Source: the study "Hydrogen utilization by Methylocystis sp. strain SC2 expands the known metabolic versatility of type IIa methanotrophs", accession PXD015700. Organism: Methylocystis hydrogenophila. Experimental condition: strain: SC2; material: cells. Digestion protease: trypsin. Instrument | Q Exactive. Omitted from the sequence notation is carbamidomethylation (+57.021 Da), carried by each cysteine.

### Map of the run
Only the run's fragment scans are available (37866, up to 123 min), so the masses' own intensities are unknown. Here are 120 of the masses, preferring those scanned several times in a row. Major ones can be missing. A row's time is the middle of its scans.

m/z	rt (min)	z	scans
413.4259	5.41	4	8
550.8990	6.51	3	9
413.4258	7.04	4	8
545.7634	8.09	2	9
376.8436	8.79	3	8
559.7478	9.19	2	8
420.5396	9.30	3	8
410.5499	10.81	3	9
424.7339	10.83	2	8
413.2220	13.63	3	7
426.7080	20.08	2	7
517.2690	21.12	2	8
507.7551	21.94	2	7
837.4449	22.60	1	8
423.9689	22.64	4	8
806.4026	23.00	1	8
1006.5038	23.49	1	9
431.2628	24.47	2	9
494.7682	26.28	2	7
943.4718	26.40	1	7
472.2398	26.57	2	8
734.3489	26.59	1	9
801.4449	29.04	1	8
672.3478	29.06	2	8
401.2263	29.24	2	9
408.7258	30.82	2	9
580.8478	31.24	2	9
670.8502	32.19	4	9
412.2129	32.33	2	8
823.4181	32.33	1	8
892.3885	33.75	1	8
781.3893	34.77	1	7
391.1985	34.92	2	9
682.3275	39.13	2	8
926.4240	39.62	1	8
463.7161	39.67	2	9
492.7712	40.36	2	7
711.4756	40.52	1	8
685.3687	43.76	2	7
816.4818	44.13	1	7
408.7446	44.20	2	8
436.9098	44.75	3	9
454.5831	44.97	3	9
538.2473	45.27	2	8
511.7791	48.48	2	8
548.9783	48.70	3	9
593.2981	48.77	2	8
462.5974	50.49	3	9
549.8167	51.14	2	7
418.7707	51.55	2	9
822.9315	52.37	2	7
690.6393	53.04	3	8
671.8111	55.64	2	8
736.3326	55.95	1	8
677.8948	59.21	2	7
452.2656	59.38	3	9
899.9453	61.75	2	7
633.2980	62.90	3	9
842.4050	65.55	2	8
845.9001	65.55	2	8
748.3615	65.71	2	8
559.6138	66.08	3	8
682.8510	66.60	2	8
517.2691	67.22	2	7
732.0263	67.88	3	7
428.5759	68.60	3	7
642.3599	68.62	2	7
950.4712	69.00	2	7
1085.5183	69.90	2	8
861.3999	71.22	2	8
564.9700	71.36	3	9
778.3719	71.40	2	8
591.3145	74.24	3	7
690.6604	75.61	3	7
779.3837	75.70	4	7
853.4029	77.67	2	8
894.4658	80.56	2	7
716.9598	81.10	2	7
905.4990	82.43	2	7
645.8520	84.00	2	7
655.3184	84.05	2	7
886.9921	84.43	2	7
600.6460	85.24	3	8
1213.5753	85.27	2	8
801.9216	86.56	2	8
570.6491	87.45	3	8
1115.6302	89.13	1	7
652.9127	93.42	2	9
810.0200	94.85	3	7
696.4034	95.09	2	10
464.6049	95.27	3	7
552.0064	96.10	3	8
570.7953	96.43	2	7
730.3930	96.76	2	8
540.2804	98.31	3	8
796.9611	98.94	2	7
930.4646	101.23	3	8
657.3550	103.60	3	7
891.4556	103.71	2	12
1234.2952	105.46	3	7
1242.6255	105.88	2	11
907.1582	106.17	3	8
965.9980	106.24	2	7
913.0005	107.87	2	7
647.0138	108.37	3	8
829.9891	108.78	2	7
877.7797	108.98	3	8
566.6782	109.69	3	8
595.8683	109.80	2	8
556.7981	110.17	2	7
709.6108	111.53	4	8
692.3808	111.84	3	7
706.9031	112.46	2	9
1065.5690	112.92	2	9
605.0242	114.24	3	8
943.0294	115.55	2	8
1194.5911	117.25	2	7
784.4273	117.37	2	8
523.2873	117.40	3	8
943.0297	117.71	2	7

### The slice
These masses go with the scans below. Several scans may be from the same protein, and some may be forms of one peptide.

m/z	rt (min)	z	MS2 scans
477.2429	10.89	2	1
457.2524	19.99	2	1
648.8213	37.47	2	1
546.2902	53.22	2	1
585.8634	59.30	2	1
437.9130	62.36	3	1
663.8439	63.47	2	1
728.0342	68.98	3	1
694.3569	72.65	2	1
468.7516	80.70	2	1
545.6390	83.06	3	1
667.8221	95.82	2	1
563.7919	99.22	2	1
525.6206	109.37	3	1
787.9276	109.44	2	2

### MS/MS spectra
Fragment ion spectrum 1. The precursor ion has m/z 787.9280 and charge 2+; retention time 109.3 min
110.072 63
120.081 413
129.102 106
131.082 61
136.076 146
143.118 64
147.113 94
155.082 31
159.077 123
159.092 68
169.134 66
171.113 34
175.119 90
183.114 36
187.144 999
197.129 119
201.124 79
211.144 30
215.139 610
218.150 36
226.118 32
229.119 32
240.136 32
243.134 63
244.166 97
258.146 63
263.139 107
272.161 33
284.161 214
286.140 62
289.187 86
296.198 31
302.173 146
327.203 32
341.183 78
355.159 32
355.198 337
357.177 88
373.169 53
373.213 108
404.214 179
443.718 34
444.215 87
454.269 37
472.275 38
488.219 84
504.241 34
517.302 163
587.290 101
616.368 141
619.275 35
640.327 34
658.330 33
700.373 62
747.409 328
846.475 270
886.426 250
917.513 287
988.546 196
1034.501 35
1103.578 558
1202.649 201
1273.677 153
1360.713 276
Fragment annotation:
  129.102 y1-H2O+
  131.082 int(SA-CO)
  143.118 int(AV-CO)
  147.113 y1+
  159.077 int(SA)
  171.113 int(AV)
  187.144 a2+
  197.129 b2-H2O+
  201.124 y2-NH3+
  215.139 b2+
  218.150 y2+
  229.119 int(ID)
  240.136 int(SAV-H2O)
  258.146 int(SAV)
  272.161 y3-NH3+
  284.161 b3-H2O+
  286.140 int(AVD)
  289.187 y3+
  302.173 b3+
  355.198 b4-H2O+
  357.177 int(AVDA)
  373.213 b4+
  404.214 y4+
  454.269 b5-H2O+
  472.275 b5+
  517.302 y5+
  616.368 y6+
  640.327 b7-H2O+
  747.409 y7+
  846.475 y8+
  917.513 y9+
  988.546 y10+
  1103.578 y11+
  1202.649 y12+
  1273.677 y13+
  1360.713 y14+
Best hit: TLSAVDAAVMVIDAAK (confidence 99%)
Protein: Peptide chain release factor 3 (prfC, A0ABX6EKQ2, Methylocystis rosea)

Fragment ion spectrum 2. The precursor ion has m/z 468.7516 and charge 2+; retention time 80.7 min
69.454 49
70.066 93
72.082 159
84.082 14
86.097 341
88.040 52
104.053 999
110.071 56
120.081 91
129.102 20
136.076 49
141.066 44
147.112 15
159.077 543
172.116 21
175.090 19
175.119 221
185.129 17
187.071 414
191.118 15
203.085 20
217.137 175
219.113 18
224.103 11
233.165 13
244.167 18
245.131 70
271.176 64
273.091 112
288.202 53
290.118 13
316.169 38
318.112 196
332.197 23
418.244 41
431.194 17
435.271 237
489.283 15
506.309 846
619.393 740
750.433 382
Fragment annotation:
  86.097 immonium L/I
  88.040 a1+
  104.053 immonium M
  120.081 immonium F
  159.077 a2+
  175.090 int(AM-CO)
  175.119 y1+
  185.129 int(LA)
  187.071 b2+
  191.118 int(AF-CO)
  203.085 int(AM)
  217.137 int(ML-CO)
  219.113 int(AF)
  245.131 int(ML)
  271.176 y2-NH3+
  288.202 y2+
  290.118 a3+
  316.169 int(AML)
  318.112 b3+
  332.197 int(LAF)
  418.244 y3-NH3+
  431.194 b4+
  435.271 y3+
  489.283 y4-NH3+
  506.309 y4+
  619.393 y5+
  750.433 y6+
Best hit: DAMLAFIR (confidence 99%)
Protein: Indolepyruvate ferredoxin oxidoreductase family protein (EHO51_02045, A0A3G8M3W8, Methylocystis rosea)

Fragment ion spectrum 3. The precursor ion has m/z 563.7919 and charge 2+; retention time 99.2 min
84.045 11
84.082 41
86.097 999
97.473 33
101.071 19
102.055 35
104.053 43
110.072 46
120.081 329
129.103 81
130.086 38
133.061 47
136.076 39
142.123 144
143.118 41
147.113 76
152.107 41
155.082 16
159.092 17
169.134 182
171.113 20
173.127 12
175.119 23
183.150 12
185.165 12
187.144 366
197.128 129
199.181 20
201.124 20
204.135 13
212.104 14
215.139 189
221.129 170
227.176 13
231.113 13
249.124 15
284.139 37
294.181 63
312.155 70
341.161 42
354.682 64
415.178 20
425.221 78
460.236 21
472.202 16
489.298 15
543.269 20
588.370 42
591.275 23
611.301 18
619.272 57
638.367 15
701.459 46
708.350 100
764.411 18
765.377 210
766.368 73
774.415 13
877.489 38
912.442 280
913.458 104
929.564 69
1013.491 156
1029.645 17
Fragment annotation:
  84.082 immonium K-NH3
  86.097 immonium L/I
  104.053 immonium M
  120.081 immonium F
  129.103 y1-H2O+
  130.086 y1-NH3+
  147.113 y1+
  155.082 int(GP)
  159.092 immonium W
  187.144 a2+
  197.128 b2-H2O+
  215.139 b2+
  221.129 int(TF-CO)
  231.113 int(TF-H2O)
  249.124 int(TF)
  284.139 int(PW)
  294.181 y2+
  341.161 int(GPW)
  354.682 y5++
  415.178 int(PWM)
  425.221 y3+
  472.202 int(GPWM)
  611.301 y4+
  708.350 y5+
  765.377 y6+
  912.442 y7+
  1013.491 y8+
Best hit: ITFGPWMFK (confidence 99%)
Protein: Indolepyruvate ferredoxin oxidoreductase family protein (EHO51_02045, A0A3G8M3W8, Methylocystis rosea)

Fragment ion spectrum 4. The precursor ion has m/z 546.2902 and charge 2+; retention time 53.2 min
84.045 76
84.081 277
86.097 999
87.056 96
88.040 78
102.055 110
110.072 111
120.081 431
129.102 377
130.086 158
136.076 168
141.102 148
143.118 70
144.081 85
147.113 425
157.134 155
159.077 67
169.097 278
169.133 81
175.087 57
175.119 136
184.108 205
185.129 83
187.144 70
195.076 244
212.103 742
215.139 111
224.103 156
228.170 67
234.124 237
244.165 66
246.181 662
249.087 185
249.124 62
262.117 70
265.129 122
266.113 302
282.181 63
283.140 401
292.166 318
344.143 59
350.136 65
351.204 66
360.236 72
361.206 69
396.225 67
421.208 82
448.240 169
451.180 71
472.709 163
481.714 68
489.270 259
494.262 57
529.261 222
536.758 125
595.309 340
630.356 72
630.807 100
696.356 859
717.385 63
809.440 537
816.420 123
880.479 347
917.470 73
Fragment annotation:
  84.081 immonium K-NH3
  86.097 immonium L/I
  87.056 a1+
  88.040 immonium D
  120.081 immonium F
  129.102 y1-H2O+
  130.086 y1-NH3+
  141.102 int(PA-CO)
  147.113 y1+
  157.134 int(AI-CO)
  169.097 int(PA)
  184.108 a2+
  185.129 int(AI)
  187.144 int(IT-CO)
  195.076 b2-NH3+
  212.103 b2+
  215.139 int(IT)
  228.170 y2-H2O+
  246.181 y2+
  249.124 int(TF)
  265.129 b3-H2O+
  266.113 b3-NH3+
  282.181 int(PAI)
  283.140 b3+
  350.136 int(FSD)
  361.206 y3+
  396.225 b4+
  448.240 y4+
  451.180 int(TFSD)
  489.270 y9++
  595.309 y5+
  696.356 y6+
  809.440 y7+
  880.479 y8+
Best hit: NPAITFSDVK (confidence 99%)
Protein: Peptide chain release factor 3 (prfC, A0ABX6EKQ2, Methylocystis rosea)

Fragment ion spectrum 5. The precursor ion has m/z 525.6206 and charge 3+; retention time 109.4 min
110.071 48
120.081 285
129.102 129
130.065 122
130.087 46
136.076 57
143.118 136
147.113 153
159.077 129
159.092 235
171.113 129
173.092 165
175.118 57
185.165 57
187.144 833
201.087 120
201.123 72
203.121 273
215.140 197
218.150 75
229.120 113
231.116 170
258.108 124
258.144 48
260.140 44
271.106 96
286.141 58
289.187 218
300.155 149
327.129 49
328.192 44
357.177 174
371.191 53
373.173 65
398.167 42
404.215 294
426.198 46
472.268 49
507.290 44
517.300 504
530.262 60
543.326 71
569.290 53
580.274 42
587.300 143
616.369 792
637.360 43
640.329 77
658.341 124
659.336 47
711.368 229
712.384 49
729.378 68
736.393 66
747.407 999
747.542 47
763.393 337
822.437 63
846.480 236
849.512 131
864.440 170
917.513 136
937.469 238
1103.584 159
Same neutral mass as scan 1, at another charge and at about the same time. Shared peaks include scan 1's y3+, y4+, y5+, y6+, y7+, y8+, y9+ and y11+.
Fragment annotation:
  129.102 y1-H2O+
  130.087 y1-NH3+
  143.118 int(AV-CO)
  147.113 y1+
  159.077 int(SA)
  171.113 int(AV)
  187.144 a2+
  201.123 y2-NH3+
  203.121 int(VM-CO)
  215.140 b2+
  218.150 y2+
  229.120 int(ID)
  231.116 int(VM)
  258.108 int(DAA)
  258.144 int(SAV)
  286.141 int(AVD)
  289.187 y3+
  300.155 int(IDA)
  357.177 int(AVDA)
  371.191 int(IDAA)
  373.173 int(SAVD)
  404.215 y4+
  472.268 b5+
  517.300 y5+
  569.290 b6-H2O+
  587.300 b6+
  616.369 y6+
  640.329 b7-H2O+
  658.341 b7+
  711.368 b8-H2O+
  729.378 b8+
  747.407 y7+
  846.480 y8+
  917.513 y9+
  1103.584 y11+
Best hit: TLSAVDAAVMVIDAAK (confidence 99%)
Protein: Peptide chain release factor 3 (prfC, A0ABX6EKQ2, Methylocystis rosea)

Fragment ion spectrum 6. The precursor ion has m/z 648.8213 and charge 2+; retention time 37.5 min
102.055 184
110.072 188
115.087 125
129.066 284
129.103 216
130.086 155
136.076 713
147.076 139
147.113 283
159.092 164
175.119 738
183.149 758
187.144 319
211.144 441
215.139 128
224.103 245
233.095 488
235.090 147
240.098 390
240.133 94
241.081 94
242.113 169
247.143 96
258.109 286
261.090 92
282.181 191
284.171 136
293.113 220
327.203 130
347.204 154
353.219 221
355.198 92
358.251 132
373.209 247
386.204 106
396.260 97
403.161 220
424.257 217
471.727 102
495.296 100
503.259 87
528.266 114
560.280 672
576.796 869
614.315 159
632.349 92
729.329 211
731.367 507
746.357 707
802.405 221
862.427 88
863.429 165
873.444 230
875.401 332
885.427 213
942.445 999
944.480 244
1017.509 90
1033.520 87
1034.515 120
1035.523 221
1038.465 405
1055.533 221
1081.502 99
Fragment annotation:
  110.072 immonium H
  129.103 y1-H2O+
  130.086 y1-NH3+
  147.113 y1+
  224.103 b3-H2O+
  242.113 b3+
  284.171 y2+
  327.203 a4+
  355.198 b4+
  424.257 int(PLGGV)
  471.727 y9++
  528.266 y10++
  576.796 y11++
  729.329 y6+
  885.427 y8+
  942.445 y9+
  1055.533 y10+
Best hit: GSPLGGVDAQMHK (confidence 99%)
Protein: Indolepyruvate ferredoxin oxidoreductase family protein (EHO51_02045, A0A3G8M3W8, Methylocystis rosea)

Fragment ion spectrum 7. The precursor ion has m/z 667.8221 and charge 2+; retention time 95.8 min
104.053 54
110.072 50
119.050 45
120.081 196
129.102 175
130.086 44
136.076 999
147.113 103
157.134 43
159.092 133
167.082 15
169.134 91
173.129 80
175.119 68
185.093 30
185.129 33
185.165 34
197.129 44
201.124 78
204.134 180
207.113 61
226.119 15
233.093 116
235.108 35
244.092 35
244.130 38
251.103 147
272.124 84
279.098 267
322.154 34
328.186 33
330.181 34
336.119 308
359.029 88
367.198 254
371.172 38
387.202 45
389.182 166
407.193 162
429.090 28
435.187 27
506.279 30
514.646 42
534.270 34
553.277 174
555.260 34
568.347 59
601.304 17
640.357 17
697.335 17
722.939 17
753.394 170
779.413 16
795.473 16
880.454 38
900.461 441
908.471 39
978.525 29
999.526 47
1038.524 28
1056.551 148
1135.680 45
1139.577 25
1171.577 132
Fragment annotation:
  120.081 immonium F
  129.102 y1-H2O+
  130.086 y1-NH3+
  136.076 immonium Y
  147.113 y1+
  159.092 immonium W
  173.129 int(SL-CO)
  201.124 int(SL)
  204.134 y2+
  207.113 int(FS-CO)
  235.108 int(FS)
  251.103 a2+
  272.124 int(DGV)
  279.098 b2+
  336.119 b3+
  367.198 y3+
  387.202 int(SLW)
  407.193 a4+
  435.187 b4+
  534.270 int(FSLW)
  553.277 y4+
  753.394 y6+
  900.461 y7+
  999.526 y8+
  1056.551 y9+
  1171.577 y10+
Best hit: YDGVFSLWYGK (confidence 60%); else YDGVFSIWYGK (confidence 35%)
Protein: Indolepyruvate ferredoxin oxidoreductase family protein (EHO51_02045, A0A3G8M3W8, Methylocystis rosea)

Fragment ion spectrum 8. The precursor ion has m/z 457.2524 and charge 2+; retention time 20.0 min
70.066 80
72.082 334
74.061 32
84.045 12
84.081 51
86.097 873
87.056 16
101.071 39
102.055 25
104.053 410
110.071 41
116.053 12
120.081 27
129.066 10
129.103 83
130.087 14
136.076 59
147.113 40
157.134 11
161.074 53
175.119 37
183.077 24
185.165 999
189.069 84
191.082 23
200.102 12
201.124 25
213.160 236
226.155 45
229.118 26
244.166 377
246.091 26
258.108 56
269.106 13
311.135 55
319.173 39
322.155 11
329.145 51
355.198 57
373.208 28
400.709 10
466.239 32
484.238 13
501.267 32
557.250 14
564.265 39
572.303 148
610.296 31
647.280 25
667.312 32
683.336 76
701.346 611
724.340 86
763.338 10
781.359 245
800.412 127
Fragment annotation: none
Best hit: none found

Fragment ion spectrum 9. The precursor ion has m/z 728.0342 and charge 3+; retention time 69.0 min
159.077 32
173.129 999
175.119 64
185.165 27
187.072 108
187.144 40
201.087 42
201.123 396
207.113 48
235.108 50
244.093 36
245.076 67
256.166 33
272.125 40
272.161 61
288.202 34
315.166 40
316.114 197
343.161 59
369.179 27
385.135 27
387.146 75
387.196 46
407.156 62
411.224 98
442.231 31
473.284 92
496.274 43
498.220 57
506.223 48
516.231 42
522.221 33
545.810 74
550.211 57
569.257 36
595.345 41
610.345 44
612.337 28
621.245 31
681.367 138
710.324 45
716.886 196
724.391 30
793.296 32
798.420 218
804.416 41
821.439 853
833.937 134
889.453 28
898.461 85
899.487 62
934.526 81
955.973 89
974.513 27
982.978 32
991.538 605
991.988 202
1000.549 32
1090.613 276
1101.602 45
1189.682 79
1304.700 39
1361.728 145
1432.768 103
Fragment annotation:
  159.077 int(AD-CO)
  173.129 a2+
  175.119 y1+
  187.072 int(AD)
  201.087 int(EA)
  201.123 b2+
  207.113 int(AY-CO)
  235.108 int(AY)
  244.093 int(AGD)
  245.076 int(DE)
  256.166 int(VVG)
  272.125 int(GDV)
  272.161 b3+
  288.202 y2+
  316.114 int(ADE)
  343.161 int(AGDV)
  369.179 b4-H2O+
  407.156 int(YAGD)
  411.224 y7++
  473.284 y4+
  496.274 y9++
  498.220 b5-H2O+
  516.231 b5+
  545.810 y10++
  569.257 b6-H2O+
  595.345 y11++
  610.345 y5+
  681.367 y13++
  716.886 y14++
  724.391 y6+
  798.420 y15++
  804.416 y7-NH3+
  821.439 y7+
  833.937 y16++
  889.453 y17-H2O++
  898.461 y17++
  934.526 y8+
  955.973 y18++
  974.513 y9-NH3+
  982.978 y19-NH3++
  991.538 y9+
  1090.613 y10+
  1189.682 y11+
  1304.700 y12+
  1361.728 y13+
  1432.768 y14+
Best hit: SIADEAYAGDVVGLPNHGQLR (confidence 99%)
Protein: Peptide chain release factor 3 (prfC, A0ABX6EKQ2, Methylocystis rosea)

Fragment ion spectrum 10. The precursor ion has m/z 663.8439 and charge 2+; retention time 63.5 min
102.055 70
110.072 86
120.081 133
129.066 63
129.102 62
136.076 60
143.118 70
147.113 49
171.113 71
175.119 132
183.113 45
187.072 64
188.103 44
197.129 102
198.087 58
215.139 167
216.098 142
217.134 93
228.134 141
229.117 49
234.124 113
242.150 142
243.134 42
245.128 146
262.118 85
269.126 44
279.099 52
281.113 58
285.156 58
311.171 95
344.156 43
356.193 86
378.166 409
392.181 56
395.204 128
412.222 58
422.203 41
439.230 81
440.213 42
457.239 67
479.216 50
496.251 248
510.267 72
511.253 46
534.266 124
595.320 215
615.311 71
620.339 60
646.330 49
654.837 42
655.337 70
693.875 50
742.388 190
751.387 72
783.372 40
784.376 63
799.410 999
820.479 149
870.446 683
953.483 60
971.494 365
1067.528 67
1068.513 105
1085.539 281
Fragment annotation:
  120.081 immonium F
  129.066 b2+
  136.076 immonium Y
  143.118 int(GL-CO)
  171.113 int(GL)
  175.119 y1+
  188.103 int(NT-CO)
  198.087 int(NT-H2O)
  216.098 int(NT)
  228.134 int(LN)
  242.150 b3+
  285.156 int(GLN)
  344.156 int(NTAG)
  356.193 b4+
  395.204 y3+
  439.230 b5-H2O+
  440.213 b5-NH3+
  457.239 b5+
  496.251 y4+
  510.267 b6-H2O+
  511.253 b6-NH3+
  534.266 y10-H2O++
  595.320 y5+
  654.837 prec-H2O++
  655.337 prec-NH3++
  742.388 y6+
  799.410 y7+
  870.446 y8+
  953.483 y9-H2O+
  971.494 y9+
  1067.528 y10-H2O+
  1068.513 y10-NH3+
  1085.539 y10+
Best hit: AGLNTAGFVTGYR (confidence 99%)
Protein: Indolepyruvate ferredoxin oxidoreductase family protein (EHO51_02045, A0A3G8M3W8, Methylocystis rosea)

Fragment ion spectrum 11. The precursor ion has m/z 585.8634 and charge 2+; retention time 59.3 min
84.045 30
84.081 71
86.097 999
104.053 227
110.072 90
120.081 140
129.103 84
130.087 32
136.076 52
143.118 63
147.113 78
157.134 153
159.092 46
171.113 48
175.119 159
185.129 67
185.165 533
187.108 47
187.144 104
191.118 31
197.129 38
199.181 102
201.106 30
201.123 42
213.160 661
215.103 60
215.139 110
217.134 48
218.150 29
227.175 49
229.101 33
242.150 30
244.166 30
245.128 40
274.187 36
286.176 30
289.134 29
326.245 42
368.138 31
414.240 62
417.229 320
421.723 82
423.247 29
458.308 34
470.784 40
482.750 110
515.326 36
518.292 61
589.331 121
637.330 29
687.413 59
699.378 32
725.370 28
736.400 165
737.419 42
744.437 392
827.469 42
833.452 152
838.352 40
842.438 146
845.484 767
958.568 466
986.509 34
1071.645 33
Fragment annotation:
  84.045 immonium Q-NH3
  86.097 immonium L/I
  157.134 int(AI-CO)
  175.119 y1+
  185.129 int(AI)
  185.165 a2+
  187.144 int(IT-CO)
  197.129 int(IT-H2O)
  199.181 int(LI-CO)
  213.160 b2+
  215.139 int(IT)
  227.175 int(LI)
  274.187 y2+
  326.245 b3+
  414.240 y8-H2O++
  423.247 y8++
  458.308 y4+
  470.784 y9-H2O++
  687.413 y6+
  744.437 y7+
  827.469 y8-H2O+
  845.484 y8+
  958.568 y9+
  1071.645 y10+
Best hit: VLITGTQAIVR (confidence 99%)
Protein: Indolepyruvate ferredoxin oxidoreductase family protein (EHO51_02045, A0A3G8M3W8, Methylocystis rosea)

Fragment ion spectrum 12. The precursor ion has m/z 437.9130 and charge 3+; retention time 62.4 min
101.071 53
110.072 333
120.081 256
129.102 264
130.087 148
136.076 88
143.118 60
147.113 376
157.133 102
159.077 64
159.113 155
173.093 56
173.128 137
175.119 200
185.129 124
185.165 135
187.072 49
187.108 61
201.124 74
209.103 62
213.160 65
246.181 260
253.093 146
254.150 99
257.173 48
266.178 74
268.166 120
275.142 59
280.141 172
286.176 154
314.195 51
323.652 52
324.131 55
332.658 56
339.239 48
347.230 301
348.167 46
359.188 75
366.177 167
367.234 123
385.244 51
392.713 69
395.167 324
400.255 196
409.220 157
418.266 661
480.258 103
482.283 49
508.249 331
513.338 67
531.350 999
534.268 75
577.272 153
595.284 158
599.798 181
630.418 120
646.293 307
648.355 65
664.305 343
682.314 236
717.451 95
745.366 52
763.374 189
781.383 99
Fragment annotation:
  110.072 immonium H
  129.102 y1-H2O+
  130.087 y1-NH3+
  147.113 y1+
  157.133 int(LA-CO)
  159.113 int(SV-CO)
  173.093 int(AT)
  185.129 int(LA)
  185.165 int(VL-CO)
  187.108 int(SV)
  201.124 y4-NH3++
  209.103 int(AH)
  213.160 int(VL)
  246.181 y2+
  253.093 int(HD)
  257.173 y5-H2O++
  266.178 y5++
  268.166 int(LAT-H2O)
  280.141 b3+
  286.176 int(LAT)
  324.131 int(AHD)
  332.658 b7-H2O++
  347.230 y3+
  366.177 int(HDL)
  385.244 int(VLAT)
  395.167 b4+
  400.255 y4-H2O+
  418.266 y4+
  480.258 a5+
  508.249 b5+
  513.338 y5-H2O+
  531.350 y5+
  577.272 b6-H2O+
  595.284 b6+
  630.418 y6+
  664.305 b7-H2O+
  682.314 b7+
  717.451 y7+
  763.374 b8-H2O+
  781.383 b8+
Best hit: AAHDLSSVLATVK (confidence 99%)
Protein: Indolepyruvate ferredoxin oxidoreductase family protein (EHO51_02045, A0A3G8M3W8, Methylocystis rosea)

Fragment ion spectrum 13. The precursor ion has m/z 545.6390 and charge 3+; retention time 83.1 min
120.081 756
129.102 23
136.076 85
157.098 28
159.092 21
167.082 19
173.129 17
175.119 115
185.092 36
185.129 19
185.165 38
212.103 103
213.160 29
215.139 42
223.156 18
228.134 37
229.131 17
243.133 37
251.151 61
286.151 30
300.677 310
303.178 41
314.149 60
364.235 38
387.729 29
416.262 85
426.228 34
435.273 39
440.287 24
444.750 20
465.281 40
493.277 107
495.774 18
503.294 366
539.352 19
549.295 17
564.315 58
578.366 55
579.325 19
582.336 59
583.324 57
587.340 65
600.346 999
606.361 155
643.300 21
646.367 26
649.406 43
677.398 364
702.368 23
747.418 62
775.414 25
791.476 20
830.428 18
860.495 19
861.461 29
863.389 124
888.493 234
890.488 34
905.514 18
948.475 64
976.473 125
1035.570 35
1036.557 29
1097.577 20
Fragment annotation:
  120.081 immonium F
  157.098 int(PS-CO)
  167.082 int(PS-H2O)
  175.119 y1+
  185.092 int(PS)
  185.129 int(LA)
  212.103 int(PN)
  215.139 a2+
  223.156 int(LH-CO)
  243.133 b2+
  251.151 int(LH)
  286.151 y2-NH3+
  300.677 y5++
  303.178 y2+
  364.235 int(LHL)
  387.729 b7++
  416.262 y3+
  435.273 int(LHLA)
  444.750 b8++
  465.281 a4+
  493.277 b4+
  503.294 y4+
  578.366 a5+
  582.336 y5-H2O+
  583.324 y5-NH3+
  600.346 y5+
  606.361 b5+
  649.406 a6+
  677.398 b6+
  747.418 y6+
  860.495 a8+
  861.461 y7+
  888.493 b8+
  1035.570 b9+
Best hit: LELHLAPNFPSLQR (confidence 99%)
Protein: Indolepyruvate ferredoxin oxidoreductase family protein (EHO51_02045, A0A3G8M3W8, Methylocystis rosea)

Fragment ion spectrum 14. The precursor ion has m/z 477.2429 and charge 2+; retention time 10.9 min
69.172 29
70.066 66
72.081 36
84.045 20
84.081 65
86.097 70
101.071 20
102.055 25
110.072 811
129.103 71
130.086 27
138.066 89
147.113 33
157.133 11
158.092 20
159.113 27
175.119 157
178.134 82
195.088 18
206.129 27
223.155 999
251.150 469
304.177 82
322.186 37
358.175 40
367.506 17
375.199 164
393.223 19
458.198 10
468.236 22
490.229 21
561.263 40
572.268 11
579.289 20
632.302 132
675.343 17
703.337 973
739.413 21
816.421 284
Fragment annotation:
  84.045 immonium E-H2O
  86.097 immonium L/I
  102.055 immonium E
  110.072 immonium H
  158.092 y1-NH3+
  175.119 y1+
  223.155 a2+
  251.150 b2+
  304.177 b3-H2O+
  322.186 b3+
  358.175 y3-NH3+
  375.199 y3+
  393.223 b4+
  468.236 prec-H2O++
  490.229 y4+
  561.263 y5+
  579.289 b6+
  632.302 y6+
  703.337 y7+
  816.421 y8+
Best hit: HIAAADAER (confidence 99%)
Protein: Indolepyruvate ferredoxin oxidoreductase family protein (EHO51_02045, A0A3G8M3W8, Methylocystis rosea)

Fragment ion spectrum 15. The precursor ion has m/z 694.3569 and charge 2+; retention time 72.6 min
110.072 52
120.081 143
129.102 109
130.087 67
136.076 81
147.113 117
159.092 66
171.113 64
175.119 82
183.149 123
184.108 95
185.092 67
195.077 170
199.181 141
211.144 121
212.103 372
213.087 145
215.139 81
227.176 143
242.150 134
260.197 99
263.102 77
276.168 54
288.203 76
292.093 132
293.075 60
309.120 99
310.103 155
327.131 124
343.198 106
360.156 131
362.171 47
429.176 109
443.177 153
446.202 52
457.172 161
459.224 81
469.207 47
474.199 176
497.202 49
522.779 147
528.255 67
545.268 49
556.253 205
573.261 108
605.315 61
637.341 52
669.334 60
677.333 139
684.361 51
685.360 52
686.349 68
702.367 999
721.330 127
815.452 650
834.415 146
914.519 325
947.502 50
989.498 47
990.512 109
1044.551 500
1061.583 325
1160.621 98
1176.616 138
Fragment annotation:
  120.081 immonium F
  129.102 y1-H2O+
  130.087 y1-NH3+
  147.113 y1+
  183.149 int(LP-CO)
  184.108 a2+
  185.092 int(PS)
  195.077 b2-NH3+
  211.144 int(LP)
  212.103 b2+
  213.087 int(PD)
  260.197 y2+
  263.102 int(DF)
  309.120 b3-H2O+
  310.103 b3-NH3+
  327.131 b3+
  360.156 int(PDF)
  362.171 int(DFV)
  443.177 int(PSEE)
  446.202 a4+
  457.172 b4-NH3+
  459.224 int(PDFV)
  474.199 b4+
  522.779 y9-NH3++
  545.268 a5+
  573.261 b5+
  605.315 y5+
  637.341 y11++
  684.361 y6-H2O+
  685.360 prec-H2O++
  686.349 b6+
  702.367 y6+
  815.452 y7+
  914.519 y8+
  1061.583 y9+
  1176.616 y10+
Best hit: NPDFVLPSEEIK (confidence 99%)
Protein: Indolepyruvate ferredoxin oxidoreductase family protein (EHO51_02045, A0A3G8M3W8, Methylocystis rosea)
Probably co-isolated: AGLTPIICVGETR (2+), giving y1+ 175.119, b3+ 242.150, y2+ 276.168, b4+ 343.198, y6+ 721.330, y7+ 834.415, y8+ 947.502, y9+ 1044.551

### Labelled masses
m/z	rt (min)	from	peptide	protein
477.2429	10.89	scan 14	HIAAADAER	Indolepyruvate ferredoxin oxidoreductase family protein (A0A3G8M3W8)
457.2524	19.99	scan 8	unknown	-
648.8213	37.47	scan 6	GSPLGGVDAQMHK	Indolepyruvate ferredoxin oxidoreductase family protein (A0A3G8M3W8)
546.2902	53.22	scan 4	NPAITFSDVK	prfC
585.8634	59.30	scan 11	VLITGTQAIVR	Indolepyruvate ferredoxin oxidoreductase family protein (A0A3G8M3W8)
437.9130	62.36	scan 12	AAHDLSSVLATVK	Indolepyruvate ferredoxin oxidoreductase family protein (A0A3G8M3W8)
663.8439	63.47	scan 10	AGLNTAGFVTGYR	Indolepyruvate ferredoxin oxidoreductase family protein (A0A3G8M3W8)
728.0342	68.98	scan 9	SIADEAYAGDVVGLPNHGQLR	prfC
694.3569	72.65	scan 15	NPDFVLPSEEIK	Indolepyruvate ferredoxin oxidoreductase family protein (A0A3G8M3W8)
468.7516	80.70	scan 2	DAMLAFIR	Indolepyruvate ferredoxin oxidoreductase family protein (A0A3G8M3W8)
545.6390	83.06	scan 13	LELHLAPNFPSLQR	Indolepyruvate ferredoxin oxidoreductase family protein (A0A3G8M3W8)
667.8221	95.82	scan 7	YDGVFSLWYGK (I or L uncertain)	Indolepyruvate ferredoxin oxidoreductase family protein (A0A3G8M3W8)
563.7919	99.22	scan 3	ITFGPWMFK	Indolepyruvate ferredoxin oxidoreductase family protein (A0A3G8M3W8)
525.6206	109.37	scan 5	TLSAVDAAVMVIDAAK	prfC
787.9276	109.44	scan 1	TLSAVDAAVMVIDAAK	prfC

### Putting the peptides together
- Scans 1, 4, 5 and 9: 3 peptides of Peptide chain release factor 3 (prfC, A0ABX6EKQ2, Methylocystis rosea). These scans cover residues 101-116, 347-367 and 511-520 of its 527 residues.
- Scans 2, 3, 6, 7, 10, 11, 12, 13, 14 and 15: 10 peptides of Indolepyruvate ferredoxin oxidoreductase family protein (EHO51_02045, A0A3G8M3W8, Methylocystis rosea). These scans cover residues 31-41, 53-78, 117-127, 267-274, 840-851, 926-938, 1040-1053, 1063-1071 and 1145-1153 of its 1171 residues.